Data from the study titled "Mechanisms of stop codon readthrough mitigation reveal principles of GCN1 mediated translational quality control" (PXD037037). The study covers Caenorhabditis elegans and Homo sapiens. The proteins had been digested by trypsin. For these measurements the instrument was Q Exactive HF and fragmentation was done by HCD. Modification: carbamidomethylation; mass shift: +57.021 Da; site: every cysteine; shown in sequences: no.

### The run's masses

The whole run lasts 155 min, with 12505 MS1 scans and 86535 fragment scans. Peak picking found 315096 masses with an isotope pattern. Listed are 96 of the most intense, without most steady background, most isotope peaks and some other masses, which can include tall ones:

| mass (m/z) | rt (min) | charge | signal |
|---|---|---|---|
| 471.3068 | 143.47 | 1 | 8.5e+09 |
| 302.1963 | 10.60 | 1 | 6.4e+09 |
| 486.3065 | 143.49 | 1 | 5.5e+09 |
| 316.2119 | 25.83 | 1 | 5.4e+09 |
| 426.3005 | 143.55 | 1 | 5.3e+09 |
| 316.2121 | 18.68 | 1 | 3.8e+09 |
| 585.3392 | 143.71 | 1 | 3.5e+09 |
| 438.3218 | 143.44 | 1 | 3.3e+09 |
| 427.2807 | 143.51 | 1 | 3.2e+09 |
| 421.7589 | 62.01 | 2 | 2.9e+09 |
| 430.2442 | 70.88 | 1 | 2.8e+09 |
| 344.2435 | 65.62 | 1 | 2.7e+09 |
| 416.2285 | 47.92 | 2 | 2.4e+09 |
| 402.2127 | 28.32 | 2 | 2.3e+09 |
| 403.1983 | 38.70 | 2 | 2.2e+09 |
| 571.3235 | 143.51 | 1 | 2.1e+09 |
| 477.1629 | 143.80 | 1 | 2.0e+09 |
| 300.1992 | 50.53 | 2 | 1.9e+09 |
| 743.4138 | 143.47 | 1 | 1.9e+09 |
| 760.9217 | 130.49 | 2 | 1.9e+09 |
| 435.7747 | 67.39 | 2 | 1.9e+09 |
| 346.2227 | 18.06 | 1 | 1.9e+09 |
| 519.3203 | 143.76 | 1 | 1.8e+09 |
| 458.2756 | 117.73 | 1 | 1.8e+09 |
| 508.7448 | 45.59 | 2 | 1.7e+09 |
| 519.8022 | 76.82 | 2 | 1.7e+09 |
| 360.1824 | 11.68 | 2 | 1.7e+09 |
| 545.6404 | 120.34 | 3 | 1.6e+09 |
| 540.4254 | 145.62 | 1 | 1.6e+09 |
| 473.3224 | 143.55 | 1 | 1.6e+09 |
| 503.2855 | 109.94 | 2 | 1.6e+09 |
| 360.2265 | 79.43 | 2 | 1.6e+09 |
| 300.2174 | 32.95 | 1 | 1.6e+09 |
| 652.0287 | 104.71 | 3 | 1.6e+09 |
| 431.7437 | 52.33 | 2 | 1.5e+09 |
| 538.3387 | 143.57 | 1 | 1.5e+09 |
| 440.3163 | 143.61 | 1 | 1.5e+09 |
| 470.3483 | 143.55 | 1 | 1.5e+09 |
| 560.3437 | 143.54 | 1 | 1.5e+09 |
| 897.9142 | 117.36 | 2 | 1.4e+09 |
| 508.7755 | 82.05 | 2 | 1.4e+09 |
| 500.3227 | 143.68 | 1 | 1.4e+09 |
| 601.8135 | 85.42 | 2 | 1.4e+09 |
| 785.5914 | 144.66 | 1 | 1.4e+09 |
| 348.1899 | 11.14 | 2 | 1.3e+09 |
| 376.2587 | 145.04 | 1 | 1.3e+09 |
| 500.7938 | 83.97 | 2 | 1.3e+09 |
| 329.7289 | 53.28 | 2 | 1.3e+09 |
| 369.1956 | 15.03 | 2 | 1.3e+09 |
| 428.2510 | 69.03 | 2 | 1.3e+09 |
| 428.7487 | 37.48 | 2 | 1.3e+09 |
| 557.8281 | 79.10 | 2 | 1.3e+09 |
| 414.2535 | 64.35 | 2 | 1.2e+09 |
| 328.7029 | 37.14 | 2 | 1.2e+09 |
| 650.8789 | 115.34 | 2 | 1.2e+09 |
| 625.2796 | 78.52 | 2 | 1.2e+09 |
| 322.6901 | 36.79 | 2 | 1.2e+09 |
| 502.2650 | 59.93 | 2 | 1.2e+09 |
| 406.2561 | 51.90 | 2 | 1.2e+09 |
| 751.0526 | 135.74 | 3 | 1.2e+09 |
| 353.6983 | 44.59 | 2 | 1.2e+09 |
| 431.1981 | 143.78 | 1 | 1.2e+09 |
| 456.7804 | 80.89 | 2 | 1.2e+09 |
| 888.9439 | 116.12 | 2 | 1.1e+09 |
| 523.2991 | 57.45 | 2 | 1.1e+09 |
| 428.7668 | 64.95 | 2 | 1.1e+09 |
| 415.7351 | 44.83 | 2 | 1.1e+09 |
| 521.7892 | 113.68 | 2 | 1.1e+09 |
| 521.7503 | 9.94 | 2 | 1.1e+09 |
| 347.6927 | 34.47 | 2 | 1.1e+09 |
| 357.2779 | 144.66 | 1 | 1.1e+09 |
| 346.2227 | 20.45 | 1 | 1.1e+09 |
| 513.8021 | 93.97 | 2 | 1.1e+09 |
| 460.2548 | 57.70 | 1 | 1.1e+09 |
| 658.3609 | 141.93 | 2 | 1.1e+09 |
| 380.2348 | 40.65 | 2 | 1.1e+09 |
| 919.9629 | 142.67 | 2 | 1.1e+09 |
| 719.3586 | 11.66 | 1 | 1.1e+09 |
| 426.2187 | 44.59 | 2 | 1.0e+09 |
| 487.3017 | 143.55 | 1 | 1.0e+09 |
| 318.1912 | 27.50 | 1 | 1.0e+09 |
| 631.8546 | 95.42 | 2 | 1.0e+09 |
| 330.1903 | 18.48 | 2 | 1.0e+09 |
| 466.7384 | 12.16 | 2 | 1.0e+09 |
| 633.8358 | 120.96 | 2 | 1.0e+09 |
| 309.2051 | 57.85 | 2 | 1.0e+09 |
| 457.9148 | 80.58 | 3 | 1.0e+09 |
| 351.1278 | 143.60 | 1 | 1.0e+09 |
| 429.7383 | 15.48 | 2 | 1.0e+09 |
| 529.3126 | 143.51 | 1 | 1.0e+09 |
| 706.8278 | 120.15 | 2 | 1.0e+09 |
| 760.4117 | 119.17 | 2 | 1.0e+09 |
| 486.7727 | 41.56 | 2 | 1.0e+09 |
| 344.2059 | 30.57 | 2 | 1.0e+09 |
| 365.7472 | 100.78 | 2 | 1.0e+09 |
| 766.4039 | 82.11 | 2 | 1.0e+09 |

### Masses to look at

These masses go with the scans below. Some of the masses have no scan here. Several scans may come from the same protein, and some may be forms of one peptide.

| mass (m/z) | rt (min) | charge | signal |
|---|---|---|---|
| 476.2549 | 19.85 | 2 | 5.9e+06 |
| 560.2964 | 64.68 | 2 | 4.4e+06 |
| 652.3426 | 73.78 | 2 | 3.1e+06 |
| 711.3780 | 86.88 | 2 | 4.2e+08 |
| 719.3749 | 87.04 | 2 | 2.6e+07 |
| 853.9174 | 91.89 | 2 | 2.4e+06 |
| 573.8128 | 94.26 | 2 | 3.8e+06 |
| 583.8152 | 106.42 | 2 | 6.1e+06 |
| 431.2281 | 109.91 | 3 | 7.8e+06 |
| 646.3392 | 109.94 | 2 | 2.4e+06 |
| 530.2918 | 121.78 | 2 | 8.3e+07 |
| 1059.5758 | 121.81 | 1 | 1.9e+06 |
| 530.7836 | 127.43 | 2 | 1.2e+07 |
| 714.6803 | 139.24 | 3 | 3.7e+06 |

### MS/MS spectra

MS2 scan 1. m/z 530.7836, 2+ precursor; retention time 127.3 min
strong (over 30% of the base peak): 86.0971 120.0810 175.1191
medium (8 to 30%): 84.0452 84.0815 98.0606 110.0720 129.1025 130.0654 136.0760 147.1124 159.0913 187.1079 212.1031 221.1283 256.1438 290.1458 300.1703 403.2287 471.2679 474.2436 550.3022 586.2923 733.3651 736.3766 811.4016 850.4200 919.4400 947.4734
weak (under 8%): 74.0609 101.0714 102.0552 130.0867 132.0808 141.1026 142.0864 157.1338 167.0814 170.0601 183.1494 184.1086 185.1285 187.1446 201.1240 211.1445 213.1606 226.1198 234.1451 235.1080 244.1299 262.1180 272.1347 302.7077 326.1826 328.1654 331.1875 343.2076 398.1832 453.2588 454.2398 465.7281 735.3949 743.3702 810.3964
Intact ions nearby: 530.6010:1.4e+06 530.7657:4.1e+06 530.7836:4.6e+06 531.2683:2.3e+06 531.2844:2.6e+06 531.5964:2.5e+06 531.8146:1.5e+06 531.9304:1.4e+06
Matches:
  IPNWFLN[Deamidated]R, 99%
From: Small ribosomal subunit protein uS13 (rps-18, O18240)
Annotation:
- Imm-L/I, 86.0971
- Imm-F, 120.0810
- Imm-W, 159.0913
- y1, 175.1191
- a2, 183.1494
- int. PN-CO, 184.1086
- b2, 211.1445
- int. PN, 212.1031
- y2-H2O, 272.1347
- y2, 290.1458
- int. PNW, 398.1832
- y3, 403.2287
- y7-NH3^2+, 465.7281
- y7^2+, 474.2436
- y4, 550.3022
- y5, 736.3766
- y6, 850.4200
- y7, 947.4734

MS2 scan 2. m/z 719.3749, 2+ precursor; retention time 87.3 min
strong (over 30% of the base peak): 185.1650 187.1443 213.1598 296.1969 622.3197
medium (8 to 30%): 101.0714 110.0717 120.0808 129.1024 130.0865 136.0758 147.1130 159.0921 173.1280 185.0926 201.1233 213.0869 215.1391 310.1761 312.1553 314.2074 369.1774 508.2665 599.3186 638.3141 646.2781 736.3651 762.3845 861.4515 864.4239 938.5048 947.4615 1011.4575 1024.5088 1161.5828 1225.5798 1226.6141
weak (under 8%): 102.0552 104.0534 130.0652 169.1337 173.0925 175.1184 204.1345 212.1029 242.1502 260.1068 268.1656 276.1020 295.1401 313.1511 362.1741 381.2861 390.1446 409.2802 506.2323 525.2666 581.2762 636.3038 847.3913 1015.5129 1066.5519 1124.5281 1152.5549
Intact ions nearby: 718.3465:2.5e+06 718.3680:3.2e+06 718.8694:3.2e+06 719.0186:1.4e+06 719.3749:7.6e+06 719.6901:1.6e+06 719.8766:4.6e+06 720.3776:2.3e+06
Matches:
  IVTIM[Oxidation]QNPSQYK, 99%
From: Small ribosomal subunit protein uS13 (rps-18, O18240)
Annotation:
- Imm-Q, 101.0714
- Imm-M, 104.0534
- y1-H2O, 129.1024
- y1-NH3, 130.0865
- Imm-Y, 136.0758
- y1, 147.1130
- int. VT-CO, 173.1280
- int. PS, 185.0926
- a2, 185.1650
- int. TI-CO, 187.1443
- int. VT, 201.1233
- int. NP, 212.1029
- b2, 213.1598
- int. TI, 215.1391
- int. M[Oxidation]Q, 276.1020
- int. PSQ-H2O, 295.1401
- b3-H2O, 296.1969
- y2, 310.1761
- int. PSQ, 313.1511
- b3, 314.2074
- int. TIM[Oxidation], 362.1741
- int. M[Oxidation]QN, 390.1446
- b4-H2O, 409.2802
- y8^2+, 506.2323
- y4, 525.2666
- y5, 622.3197
- y6, 736.3651
- y7-NH3, 847.3913
- y7, 864.4239
- y8-CH4SO, 947.4615
- y8, 1011.4575
- y10-CH4SO, 1161.5828
- y10, 1225.5798

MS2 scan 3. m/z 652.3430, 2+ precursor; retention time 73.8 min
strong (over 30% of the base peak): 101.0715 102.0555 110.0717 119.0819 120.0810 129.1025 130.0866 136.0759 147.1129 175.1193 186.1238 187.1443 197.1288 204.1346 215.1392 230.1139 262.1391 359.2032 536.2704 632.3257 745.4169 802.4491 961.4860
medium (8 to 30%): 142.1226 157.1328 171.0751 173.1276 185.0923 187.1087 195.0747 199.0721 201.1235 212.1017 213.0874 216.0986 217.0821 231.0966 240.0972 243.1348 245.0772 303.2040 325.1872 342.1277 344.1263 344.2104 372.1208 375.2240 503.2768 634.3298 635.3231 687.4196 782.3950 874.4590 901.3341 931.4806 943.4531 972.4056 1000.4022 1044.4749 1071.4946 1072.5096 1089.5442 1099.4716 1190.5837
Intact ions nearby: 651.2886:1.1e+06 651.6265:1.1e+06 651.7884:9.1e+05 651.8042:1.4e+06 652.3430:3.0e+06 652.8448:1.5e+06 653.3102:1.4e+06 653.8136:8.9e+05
Matches:
  ITQSEIEQLDK, 99%
From: E3 ubiquitin-protein transferase MAEA (maea-1, O18188)
Annotation:
- Imm-Q, 101.0715
- Imm-E, 102.0555
- y1-H2O, 129.1025
- y1-NH3, 130.0866
- y1, 147.1129
- a2, 187.1443
- b2-H2O, 197.1288
- b2, 215.1392
- y2, 262.1391
- b3-H2O, 325.1872
- y3, 375.2240
- y4, 503.2768
- y9-H2O^2+, 536.2704
- y5, 632.3257
- y6, 745.4169
- y7, 874.4590
- y8, 961.4860
- y9-NH3, 1072.5096
- y9, 1089.5442
- y10, 1190.5837

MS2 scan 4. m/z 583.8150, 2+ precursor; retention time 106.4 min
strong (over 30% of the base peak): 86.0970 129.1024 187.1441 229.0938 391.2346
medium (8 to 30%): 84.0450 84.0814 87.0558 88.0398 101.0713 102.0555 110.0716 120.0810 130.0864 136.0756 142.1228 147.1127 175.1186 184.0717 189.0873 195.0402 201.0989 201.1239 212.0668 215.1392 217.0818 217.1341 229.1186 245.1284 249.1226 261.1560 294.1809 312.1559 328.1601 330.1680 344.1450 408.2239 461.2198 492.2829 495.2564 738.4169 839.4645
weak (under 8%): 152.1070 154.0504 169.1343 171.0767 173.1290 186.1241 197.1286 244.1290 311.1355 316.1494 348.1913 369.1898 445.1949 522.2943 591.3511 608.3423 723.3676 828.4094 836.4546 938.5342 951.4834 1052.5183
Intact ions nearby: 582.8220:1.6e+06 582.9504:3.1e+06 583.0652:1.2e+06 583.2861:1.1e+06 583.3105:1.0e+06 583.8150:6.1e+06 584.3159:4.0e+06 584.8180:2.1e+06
Matches:
  NNVTFVTPFK, 99%
From: Beta'-coat protein (CELE_Y41C4A.32, A0A1D3PDA8)
Annotation:
- Imm-K-NH3, 84.0814
- a1, 87.0558
- Imm-F, 120.0810
- y1-H2O, 129.1024
- y1-NH3, 130.0864
- y1, 147.1127
- a2, 201.0989
- b2-NH3, 212.0668
- b2, 229.0938
- y2, 294.1809
- b3-NH3, 311.1355
- b3, 328.1601
- int. VTF, 348.1913
- y3, 391.2346
- y4, 492.2829
- y5, 591.3511
- y6, 738.4169
- y7, 839.4645
- y8, 938.5342

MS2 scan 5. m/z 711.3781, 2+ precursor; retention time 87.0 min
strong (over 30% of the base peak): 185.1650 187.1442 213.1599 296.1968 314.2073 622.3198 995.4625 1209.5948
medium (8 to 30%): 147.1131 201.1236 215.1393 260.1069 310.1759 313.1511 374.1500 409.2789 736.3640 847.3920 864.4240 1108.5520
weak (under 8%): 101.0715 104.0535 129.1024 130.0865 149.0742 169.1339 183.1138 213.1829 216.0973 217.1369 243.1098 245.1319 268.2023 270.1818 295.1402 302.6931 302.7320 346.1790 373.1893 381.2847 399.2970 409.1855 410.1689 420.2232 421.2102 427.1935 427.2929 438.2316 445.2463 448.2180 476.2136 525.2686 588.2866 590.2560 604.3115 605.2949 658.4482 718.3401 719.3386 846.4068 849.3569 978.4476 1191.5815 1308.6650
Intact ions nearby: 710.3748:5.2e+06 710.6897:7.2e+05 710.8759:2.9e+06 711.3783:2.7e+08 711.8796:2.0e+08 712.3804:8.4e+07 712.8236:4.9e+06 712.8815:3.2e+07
Relative to scan 2, the neutral mass is about 15.99 Da lighter. The peaks in common include that scan's b2, b3, y1, y2, y4, y5, y6 and y7. Moved by the same mass: scan 2's y8 to 995.4625, y10 to 1209.5948.
Matches:
  IVTIMQNPSQYK, 99%
From: Small ribosomal subunit protein uS13 (rps-18, O18240)
Annotation:
- Imm-Q, 101.0715
- Imm-M, 104.0535
- y1-H2O, 129.1024
- y1-NH3, 130.0865
- y1, 147.1131
- int. VT-H2O, 183.1138
- a2, 185.1650
- int. TI-CO, 187.1442
- int. VT, 201.1236
- b2, 213.1599
- int. TI, 215.1393
- int. SQ, 216.0973
- int. IM-CO, 217.1369
- int. QN, 243.1098
- int. IM, 245.1319
- int. MQ, 260.1069
- int. PSQ-H2O, 295.1402
- b3-H2O, 296.1968
- y2, 310.1759
- int. PSQ, 313.1511
- b3, 314.2073
- int. TIM, 346.1790
- int. IMQ, 373.1893
- int. MQN, 374.1500
- a4, 399.2970
- b4-H2O, 409.2789
- y3-H2O, 420.2232
- y3-NH3, 421.2102
- int. QNPS, 427.1935
- b4, 427.2929
- y3, 438.2316
- int. VTIM, 445.2463
- int. PSQY, 476.2136
- y4, 525.2686
- y5-H2O, 604.3115
- y10^2+, 605.2949
- y5, 622.3198
- y6-NH3, 719.3386
- y6, 736.3640
- y7-H2O, 846.4068
- y7-NH3, 847.3920
- y7, 864.4240
- y8-NH3, 978.4476
- y8, 995.4625
- y9, 1108.5520
- y10-H2O, 1191.5815
- y10, 1209.5948
- y11, 1308.6650

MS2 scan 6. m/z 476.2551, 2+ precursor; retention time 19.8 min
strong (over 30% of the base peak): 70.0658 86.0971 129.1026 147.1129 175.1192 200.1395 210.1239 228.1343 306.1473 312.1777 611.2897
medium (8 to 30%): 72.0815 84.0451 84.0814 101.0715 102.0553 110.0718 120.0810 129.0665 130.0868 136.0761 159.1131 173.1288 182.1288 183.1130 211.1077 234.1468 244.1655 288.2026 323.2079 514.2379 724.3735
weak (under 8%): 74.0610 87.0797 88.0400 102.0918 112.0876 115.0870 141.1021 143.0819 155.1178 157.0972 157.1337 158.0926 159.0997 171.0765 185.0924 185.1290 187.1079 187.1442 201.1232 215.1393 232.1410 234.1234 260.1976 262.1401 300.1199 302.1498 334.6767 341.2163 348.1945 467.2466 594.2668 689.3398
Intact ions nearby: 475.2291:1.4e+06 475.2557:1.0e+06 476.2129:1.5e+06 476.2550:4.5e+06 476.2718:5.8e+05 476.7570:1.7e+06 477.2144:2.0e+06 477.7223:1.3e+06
Matches:
  QVIPSDHR, 95%
From: Multifunctional fusion protein (alh-6, G5EC31)
Annotation:
- Imm-P, 70.0658
- Imm-V, 72.0815
- Imm-Q-NH3, 84.0451
- Imm-L/I, 86.0971
- Imm-D, 88.0400
- a1, 101.0715
- Imm-H, 110.0718
- Imm-R-NH3, 112.0876
- int. PS-CO, 157.0972
- y1-NH3, 158.0926
- y1, 175.1192
- int. PS, 185.0924
- a2, 200.1395
- b2-H2O, 210.1239
- b2-NH3, 211.1077
- b2, 228.1343
- int. PSD, 300.1199
- y5^2+, 306.1473
- y2, 312.1777
- b3-H2O, 323.2079
- b3, 341.2163
- precursor-H2O^2+, 467.2466
- y4, 514.2379
- y5-NH3, 594.2668
- y5, 611.2897
- y6, 724.3735

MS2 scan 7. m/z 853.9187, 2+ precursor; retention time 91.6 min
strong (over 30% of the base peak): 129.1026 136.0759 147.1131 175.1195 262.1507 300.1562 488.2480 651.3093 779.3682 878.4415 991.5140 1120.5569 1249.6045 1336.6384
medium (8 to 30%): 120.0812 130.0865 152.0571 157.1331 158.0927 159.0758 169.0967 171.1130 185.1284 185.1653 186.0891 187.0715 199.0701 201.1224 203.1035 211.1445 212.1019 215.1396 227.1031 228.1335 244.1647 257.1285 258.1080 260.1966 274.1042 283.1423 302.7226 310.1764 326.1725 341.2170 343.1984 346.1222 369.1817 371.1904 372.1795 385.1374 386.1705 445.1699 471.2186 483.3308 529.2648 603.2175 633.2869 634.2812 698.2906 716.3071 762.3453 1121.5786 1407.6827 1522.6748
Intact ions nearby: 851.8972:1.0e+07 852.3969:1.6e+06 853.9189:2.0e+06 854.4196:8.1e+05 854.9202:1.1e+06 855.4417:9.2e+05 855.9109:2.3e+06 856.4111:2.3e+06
Matches:
  LADASEELVQYPESR, 99%
From: Putative syntaxin-4 (syx-4, P91409)
Annotation:
- Imm-Y, 136.0759
- a2, 157.1331
- y1-NH3, 158.0927
- int. AS, 159.0758
- y1, 175.1195
- b2, 185.1284
- int. AD, 187.0715
- int. PE, 227.1031
- int. VQ, 228.1335
- int. ADA, 258.1080
- y2, 262.1507
- int. DAS, 274.1042
- b3, 300.1562
- int. LVQ, 341.2170
- a4, 343.1984
- int. SEE, 346.1222
- b4, 371.1904
- int. EEL, 372.1795
- y4-NH3, 471.2186
- y4, 488.2480
- y5-H2O, 633.2869
- y5-NH3, 634.2812
- y5, 651.3093
- b7-H2O, 698.2906
- b7, 716.3071
- y6-NH3, 762.3453
- y6, 779.3682
- y7, 878.4415
- y8, 991.5140
- y9, 1120.5569
- y10, 1249.6045
- y11, 1336.6384
- y12, 1407.6827
- y13, 1522.6748

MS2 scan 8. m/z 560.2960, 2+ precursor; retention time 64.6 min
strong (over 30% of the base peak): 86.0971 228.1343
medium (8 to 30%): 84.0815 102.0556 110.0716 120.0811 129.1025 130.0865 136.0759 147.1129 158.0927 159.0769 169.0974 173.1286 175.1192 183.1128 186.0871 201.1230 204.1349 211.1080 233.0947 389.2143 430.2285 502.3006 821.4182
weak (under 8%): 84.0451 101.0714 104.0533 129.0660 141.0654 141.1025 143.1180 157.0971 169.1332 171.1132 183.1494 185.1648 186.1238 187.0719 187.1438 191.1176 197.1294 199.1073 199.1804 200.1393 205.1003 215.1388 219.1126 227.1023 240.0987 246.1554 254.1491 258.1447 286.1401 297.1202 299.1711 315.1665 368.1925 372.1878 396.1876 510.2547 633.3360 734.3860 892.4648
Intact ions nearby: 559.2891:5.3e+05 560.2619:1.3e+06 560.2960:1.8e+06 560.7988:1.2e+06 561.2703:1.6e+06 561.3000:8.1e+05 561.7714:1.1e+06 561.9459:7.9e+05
Matches:
  LNASTMLGQGK, 99%
From: Multifunctional fusion protein (alh-6, G5EC31)
Annotation:
- Imm-Q-NH3, 84.0451
- Imm-K-NH3, 84.0815
- Imm-L/I, 86.0971
- Imm-Q, 101.0714
- Imm-M, 104.0533
- y1-H2O, 129.1025
- y1-NH3, 130.0865
- int. AS-H2O, 141.0654
- int. LG-CO, 143.1180
- y1, 147.1129
- int. NA-CO, 158.0927
- int. AS, 159.0769
- int. LG, 171.1132
- int. NA, 186.0871
- y2-H2O, 186.1238
- a2, 200.1393
- y2, 204.1349
- int. TM-CO, 205.1003
- b2-NH3, 211.1080
- b2, 228.1343
- int. TM, 233.0947
- b3, 299.1711
- y3-NH3, 315.1665
- b4-H2O, 368.1925
- y4-NH3, 372.1878
- y4, 389.2143
- y5, 502.3006
- y6, 633.3360
- y7, 734.3860
- y8, 821.4182

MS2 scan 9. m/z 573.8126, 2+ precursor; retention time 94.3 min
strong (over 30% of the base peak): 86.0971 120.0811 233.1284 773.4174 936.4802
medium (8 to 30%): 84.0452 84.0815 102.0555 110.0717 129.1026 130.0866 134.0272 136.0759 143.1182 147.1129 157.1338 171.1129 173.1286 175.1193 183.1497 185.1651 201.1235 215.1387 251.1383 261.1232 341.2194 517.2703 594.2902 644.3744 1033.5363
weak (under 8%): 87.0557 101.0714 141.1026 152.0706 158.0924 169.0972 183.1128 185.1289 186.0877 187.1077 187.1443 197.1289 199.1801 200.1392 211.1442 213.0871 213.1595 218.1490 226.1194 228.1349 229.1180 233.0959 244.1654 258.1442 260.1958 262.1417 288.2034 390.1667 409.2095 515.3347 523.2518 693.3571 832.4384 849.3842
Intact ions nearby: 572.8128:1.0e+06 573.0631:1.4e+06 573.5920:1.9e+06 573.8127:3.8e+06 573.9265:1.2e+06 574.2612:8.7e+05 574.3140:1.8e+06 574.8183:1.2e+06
Matches:
  IPYEELNIR, 99%
From: E3 ubiquitin-protein transferase MAEA (maea-1, O18188)
Annotation:
- Imm-E-H2O, 84.0452
- Imm-L/I, 86.0971
- Imm-N, 87.0557
- Imm-E, 102.0555
- Imm-Y, 136.0759
- y1-NH3, 158.0924
- y1, 175.1193
- a2, 183.1497
- b2, 211.1442
- y2, 288.2034
- int. LNI, 341.2194
- int. PYE, 390.1667
- y4, 515.3347
- y8^2+, 517.2703
- y5, 644.3744
- y6, 773.4174
- y7, 936.4802
- y8, 1033.5363

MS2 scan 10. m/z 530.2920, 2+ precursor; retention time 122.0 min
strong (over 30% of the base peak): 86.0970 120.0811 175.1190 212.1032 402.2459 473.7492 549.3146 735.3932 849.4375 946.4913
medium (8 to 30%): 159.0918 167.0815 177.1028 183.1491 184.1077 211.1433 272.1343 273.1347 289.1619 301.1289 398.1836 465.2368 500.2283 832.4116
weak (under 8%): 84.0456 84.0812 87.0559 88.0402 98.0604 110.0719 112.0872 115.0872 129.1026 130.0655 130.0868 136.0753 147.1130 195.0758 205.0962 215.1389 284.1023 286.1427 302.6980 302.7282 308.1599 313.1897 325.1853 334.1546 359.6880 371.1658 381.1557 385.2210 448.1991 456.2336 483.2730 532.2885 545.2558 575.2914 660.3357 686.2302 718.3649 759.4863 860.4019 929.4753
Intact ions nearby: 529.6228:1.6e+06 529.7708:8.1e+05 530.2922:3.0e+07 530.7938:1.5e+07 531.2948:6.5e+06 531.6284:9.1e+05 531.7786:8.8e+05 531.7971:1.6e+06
Compared with scan 1, the neutral mass is about 0.98 Da lighter. Shared peaks include that scan's b2 and y1. Shifted by that mass: that scan's y2 to 289.1619, y3 to 402.2459, y4 to 549.3146, y5 to 735.3932, y6 to 849.4375.
Matches:
  IPNWFLNR, 99%
From: Small ribosomal subunit protein uS13 (rps-18, O18240)
Annotation:
- Imm-L/I, 86.0970
- Imm-N, 87.0559
- Imm-R-NH3, 112.0872
- Imm-F, 120.0811
- Imm-W, 159.0918
- y1, 175.1190
- a2, 183.1491
- int. PN-CO, 184.1077
- b2, 211.1433
- int. PN, 212.1032
- y2-NH3, 272.1343
- int. NW-CO, 273.1347
- y2, 289.1619
- int. NW, 301.1289
- b3-NH3, 308.1599
- b3, 325.1853
- int. WF, 334.1546
- y5-NH3^2+, 359.6880
- y3-NH3, 385.2210
- int. PNW, 398.1836
- y3, 402.2459
- int. NWF, 448.1991
- y7-NH3^2+, 465.2368
- y7^2+, 473.7492
- y4-NH3, 532.2885
- y4, 549.3146
- y5-NH3, 718.3649
- y5, 735.3932
- y6-NH3, 832.4116
- y6, 849.4375
- y7, 946.4913

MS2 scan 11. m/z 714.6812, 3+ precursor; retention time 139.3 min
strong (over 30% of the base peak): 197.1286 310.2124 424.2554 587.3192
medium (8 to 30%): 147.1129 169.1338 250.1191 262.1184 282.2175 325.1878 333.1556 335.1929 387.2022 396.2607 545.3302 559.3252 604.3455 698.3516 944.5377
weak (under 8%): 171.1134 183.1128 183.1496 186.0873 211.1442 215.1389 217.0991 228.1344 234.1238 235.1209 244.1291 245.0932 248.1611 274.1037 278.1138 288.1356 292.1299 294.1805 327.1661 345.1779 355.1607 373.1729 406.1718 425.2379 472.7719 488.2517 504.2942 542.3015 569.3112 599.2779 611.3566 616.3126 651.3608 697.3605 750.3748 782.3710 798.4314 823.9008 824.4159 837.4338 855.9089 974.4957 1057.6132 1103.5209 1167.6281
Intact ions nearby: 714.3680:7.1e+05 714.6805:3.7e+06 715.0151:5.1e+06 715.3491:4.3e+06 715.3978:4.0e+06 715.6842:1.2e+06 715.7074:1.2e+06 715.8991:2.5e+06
Matches:
  FNAVFAM[Oxidation]ELEHYEPISTK, 99%
From: Multifunctional fusion protein (alh-6, G5EC31)
Annotation:
- y1, 147.1129
- a2, 234.1238
- b2-NH3, 245.0932
- y2, 248.1611
- b2, 262.1184
- b3, 333.1556
- y3, 335.1929
- y5, 545.3302
- y13-CH4SO^2+, 750.3748
- y13^2+, 782.3710
- y7, 837.4338
- y14^2+, 855.9089
- y8, 974.4957

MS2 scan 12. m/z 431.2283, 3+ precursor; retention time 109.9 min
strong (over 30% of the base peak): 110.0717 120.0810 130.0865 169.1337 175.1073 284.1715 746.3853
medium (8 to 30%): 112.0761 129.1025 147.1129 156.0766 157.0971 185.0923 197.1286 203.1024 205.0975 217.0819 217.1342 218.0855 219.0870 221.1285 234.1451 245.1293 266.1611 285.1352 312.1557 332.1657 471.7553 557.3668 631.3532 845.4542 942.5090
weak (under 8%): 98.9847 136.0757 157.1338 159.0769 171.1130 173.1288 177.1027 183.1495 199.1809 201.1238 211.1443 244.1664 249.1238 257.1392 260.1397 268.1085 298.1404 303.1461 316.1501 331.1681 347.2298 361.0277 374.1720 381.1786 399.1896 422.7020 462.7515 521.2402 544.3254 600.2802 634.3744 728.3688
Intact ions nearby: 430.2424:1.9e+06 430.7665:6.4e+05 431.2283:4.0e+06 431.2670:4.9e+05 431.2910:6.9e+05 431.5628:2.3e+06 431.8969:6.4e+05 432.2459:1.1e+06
Matches:
  TTFPVDSIFHK, 99%
From: Potassium channel tetramerisation-type BTB domain-containing protein (CELE_F49H12.3, Q9N5S5)
Annotation:
- Imm-H, 110.0717
- Imm-F, 120.0810
- y1-H2O, 129.1025
- y1-NH3, 130.0865
- y1, 147.1129
- int. PV-CO, 169.1337
- int. SI-CO, 173.1288
- a2, 175.1073
- b2-H2O, 185.0923
- int. PV, 197.1286
- int. SI, 201.1238
- b2, 203.1024
- int. FP-CO, 217.1342
- int. TF-CO, 221.1285
- int. FP, 245.1293
- int. TF, 249.1238
- int. FH-CO, 257.1392
- y2-H2O, 266.1611
- y2, 284.1715
- int. FH, 285.1352
- int. DSI-H2O, 298.1404
- int. PVD, 312.1557
- int. DSI, 316.1501
- int. PVDS, 399.1896
- y8-H2O^2+, 462.7515
- y8^2+, 471.7553
- y4, 544.3254
- y5, 631.3532
- y6-H2O, 728.3688
- y6, 746.3853
- y7, 845.4542
- y8, 942.5090

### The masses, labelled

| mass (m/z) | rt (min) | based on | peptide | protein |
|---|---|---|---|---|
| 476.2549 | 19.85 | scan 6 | QVIPSDHR | alh-6 |
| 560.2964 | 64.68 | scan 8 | LNASTMLGQGK | alh-6 |
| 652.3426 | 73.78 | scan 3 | ITQSEIEQLDK | maea-1 |
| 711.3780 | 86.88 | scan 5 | IVTIMQNPSQYK | rps-18 |
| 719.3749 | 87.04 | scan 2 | IVTIM[Oxidation]QNPSQYK | rps-18 |
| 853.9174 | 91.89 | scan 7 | LADASEELVQYPESR | syx-4 |
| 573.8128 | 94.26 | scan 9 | IPYEELNIR | maea-1 |
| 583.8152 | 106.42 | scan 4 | NNVTFVTPFK | Beta'-coat protein (A0A1D3PDA8) |
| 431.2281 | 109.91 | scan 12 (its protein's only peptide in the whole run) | TTFPVDSIFHK | Potassium channel tetramerisation-type BTB domain-containing protein (Q9N5S5) (rests on one peptide) |
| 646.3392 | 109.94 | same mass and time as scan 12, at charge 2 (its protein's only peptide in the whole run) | TTFPVDSIFHK | Potassium channel tetramerisation-type BTB domain-containing protein (Q9N5S5) (rests on one peptide) |
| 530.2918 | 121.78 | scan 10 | IPNWFLNR | rps-18 |
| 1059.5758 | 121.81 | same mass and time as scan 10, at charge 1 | IPNWFLNR | rps-18 |
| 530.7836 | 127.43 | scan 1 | IPNWFLN[Deamidated]R | rps-18 |
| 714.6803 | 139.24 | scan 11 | FNAVFAM[Oxidation]ELEHYEPISTK | alh-6 |

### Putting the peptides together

- Scans 1, 2, 5 and 10: 2 peptides of Small ribosomal subunit protein uS13 (rps-18, O18240). These scans cover residues 67-86 of its 154 residues.
- Scans 3 and 9: 2 peptides of E3 ubiquitin-protein transferase MAEA (maea-1, O18188). These scans cover residues 44-52 and 111-121 of its 428 residues.
- Scans 6, 8 and 11: 3 peptides of Multifunctional fusion protein (alh-6, G5EC31). These scans cover residues 81-88, 143-153 and 172-189 of its 563 residues.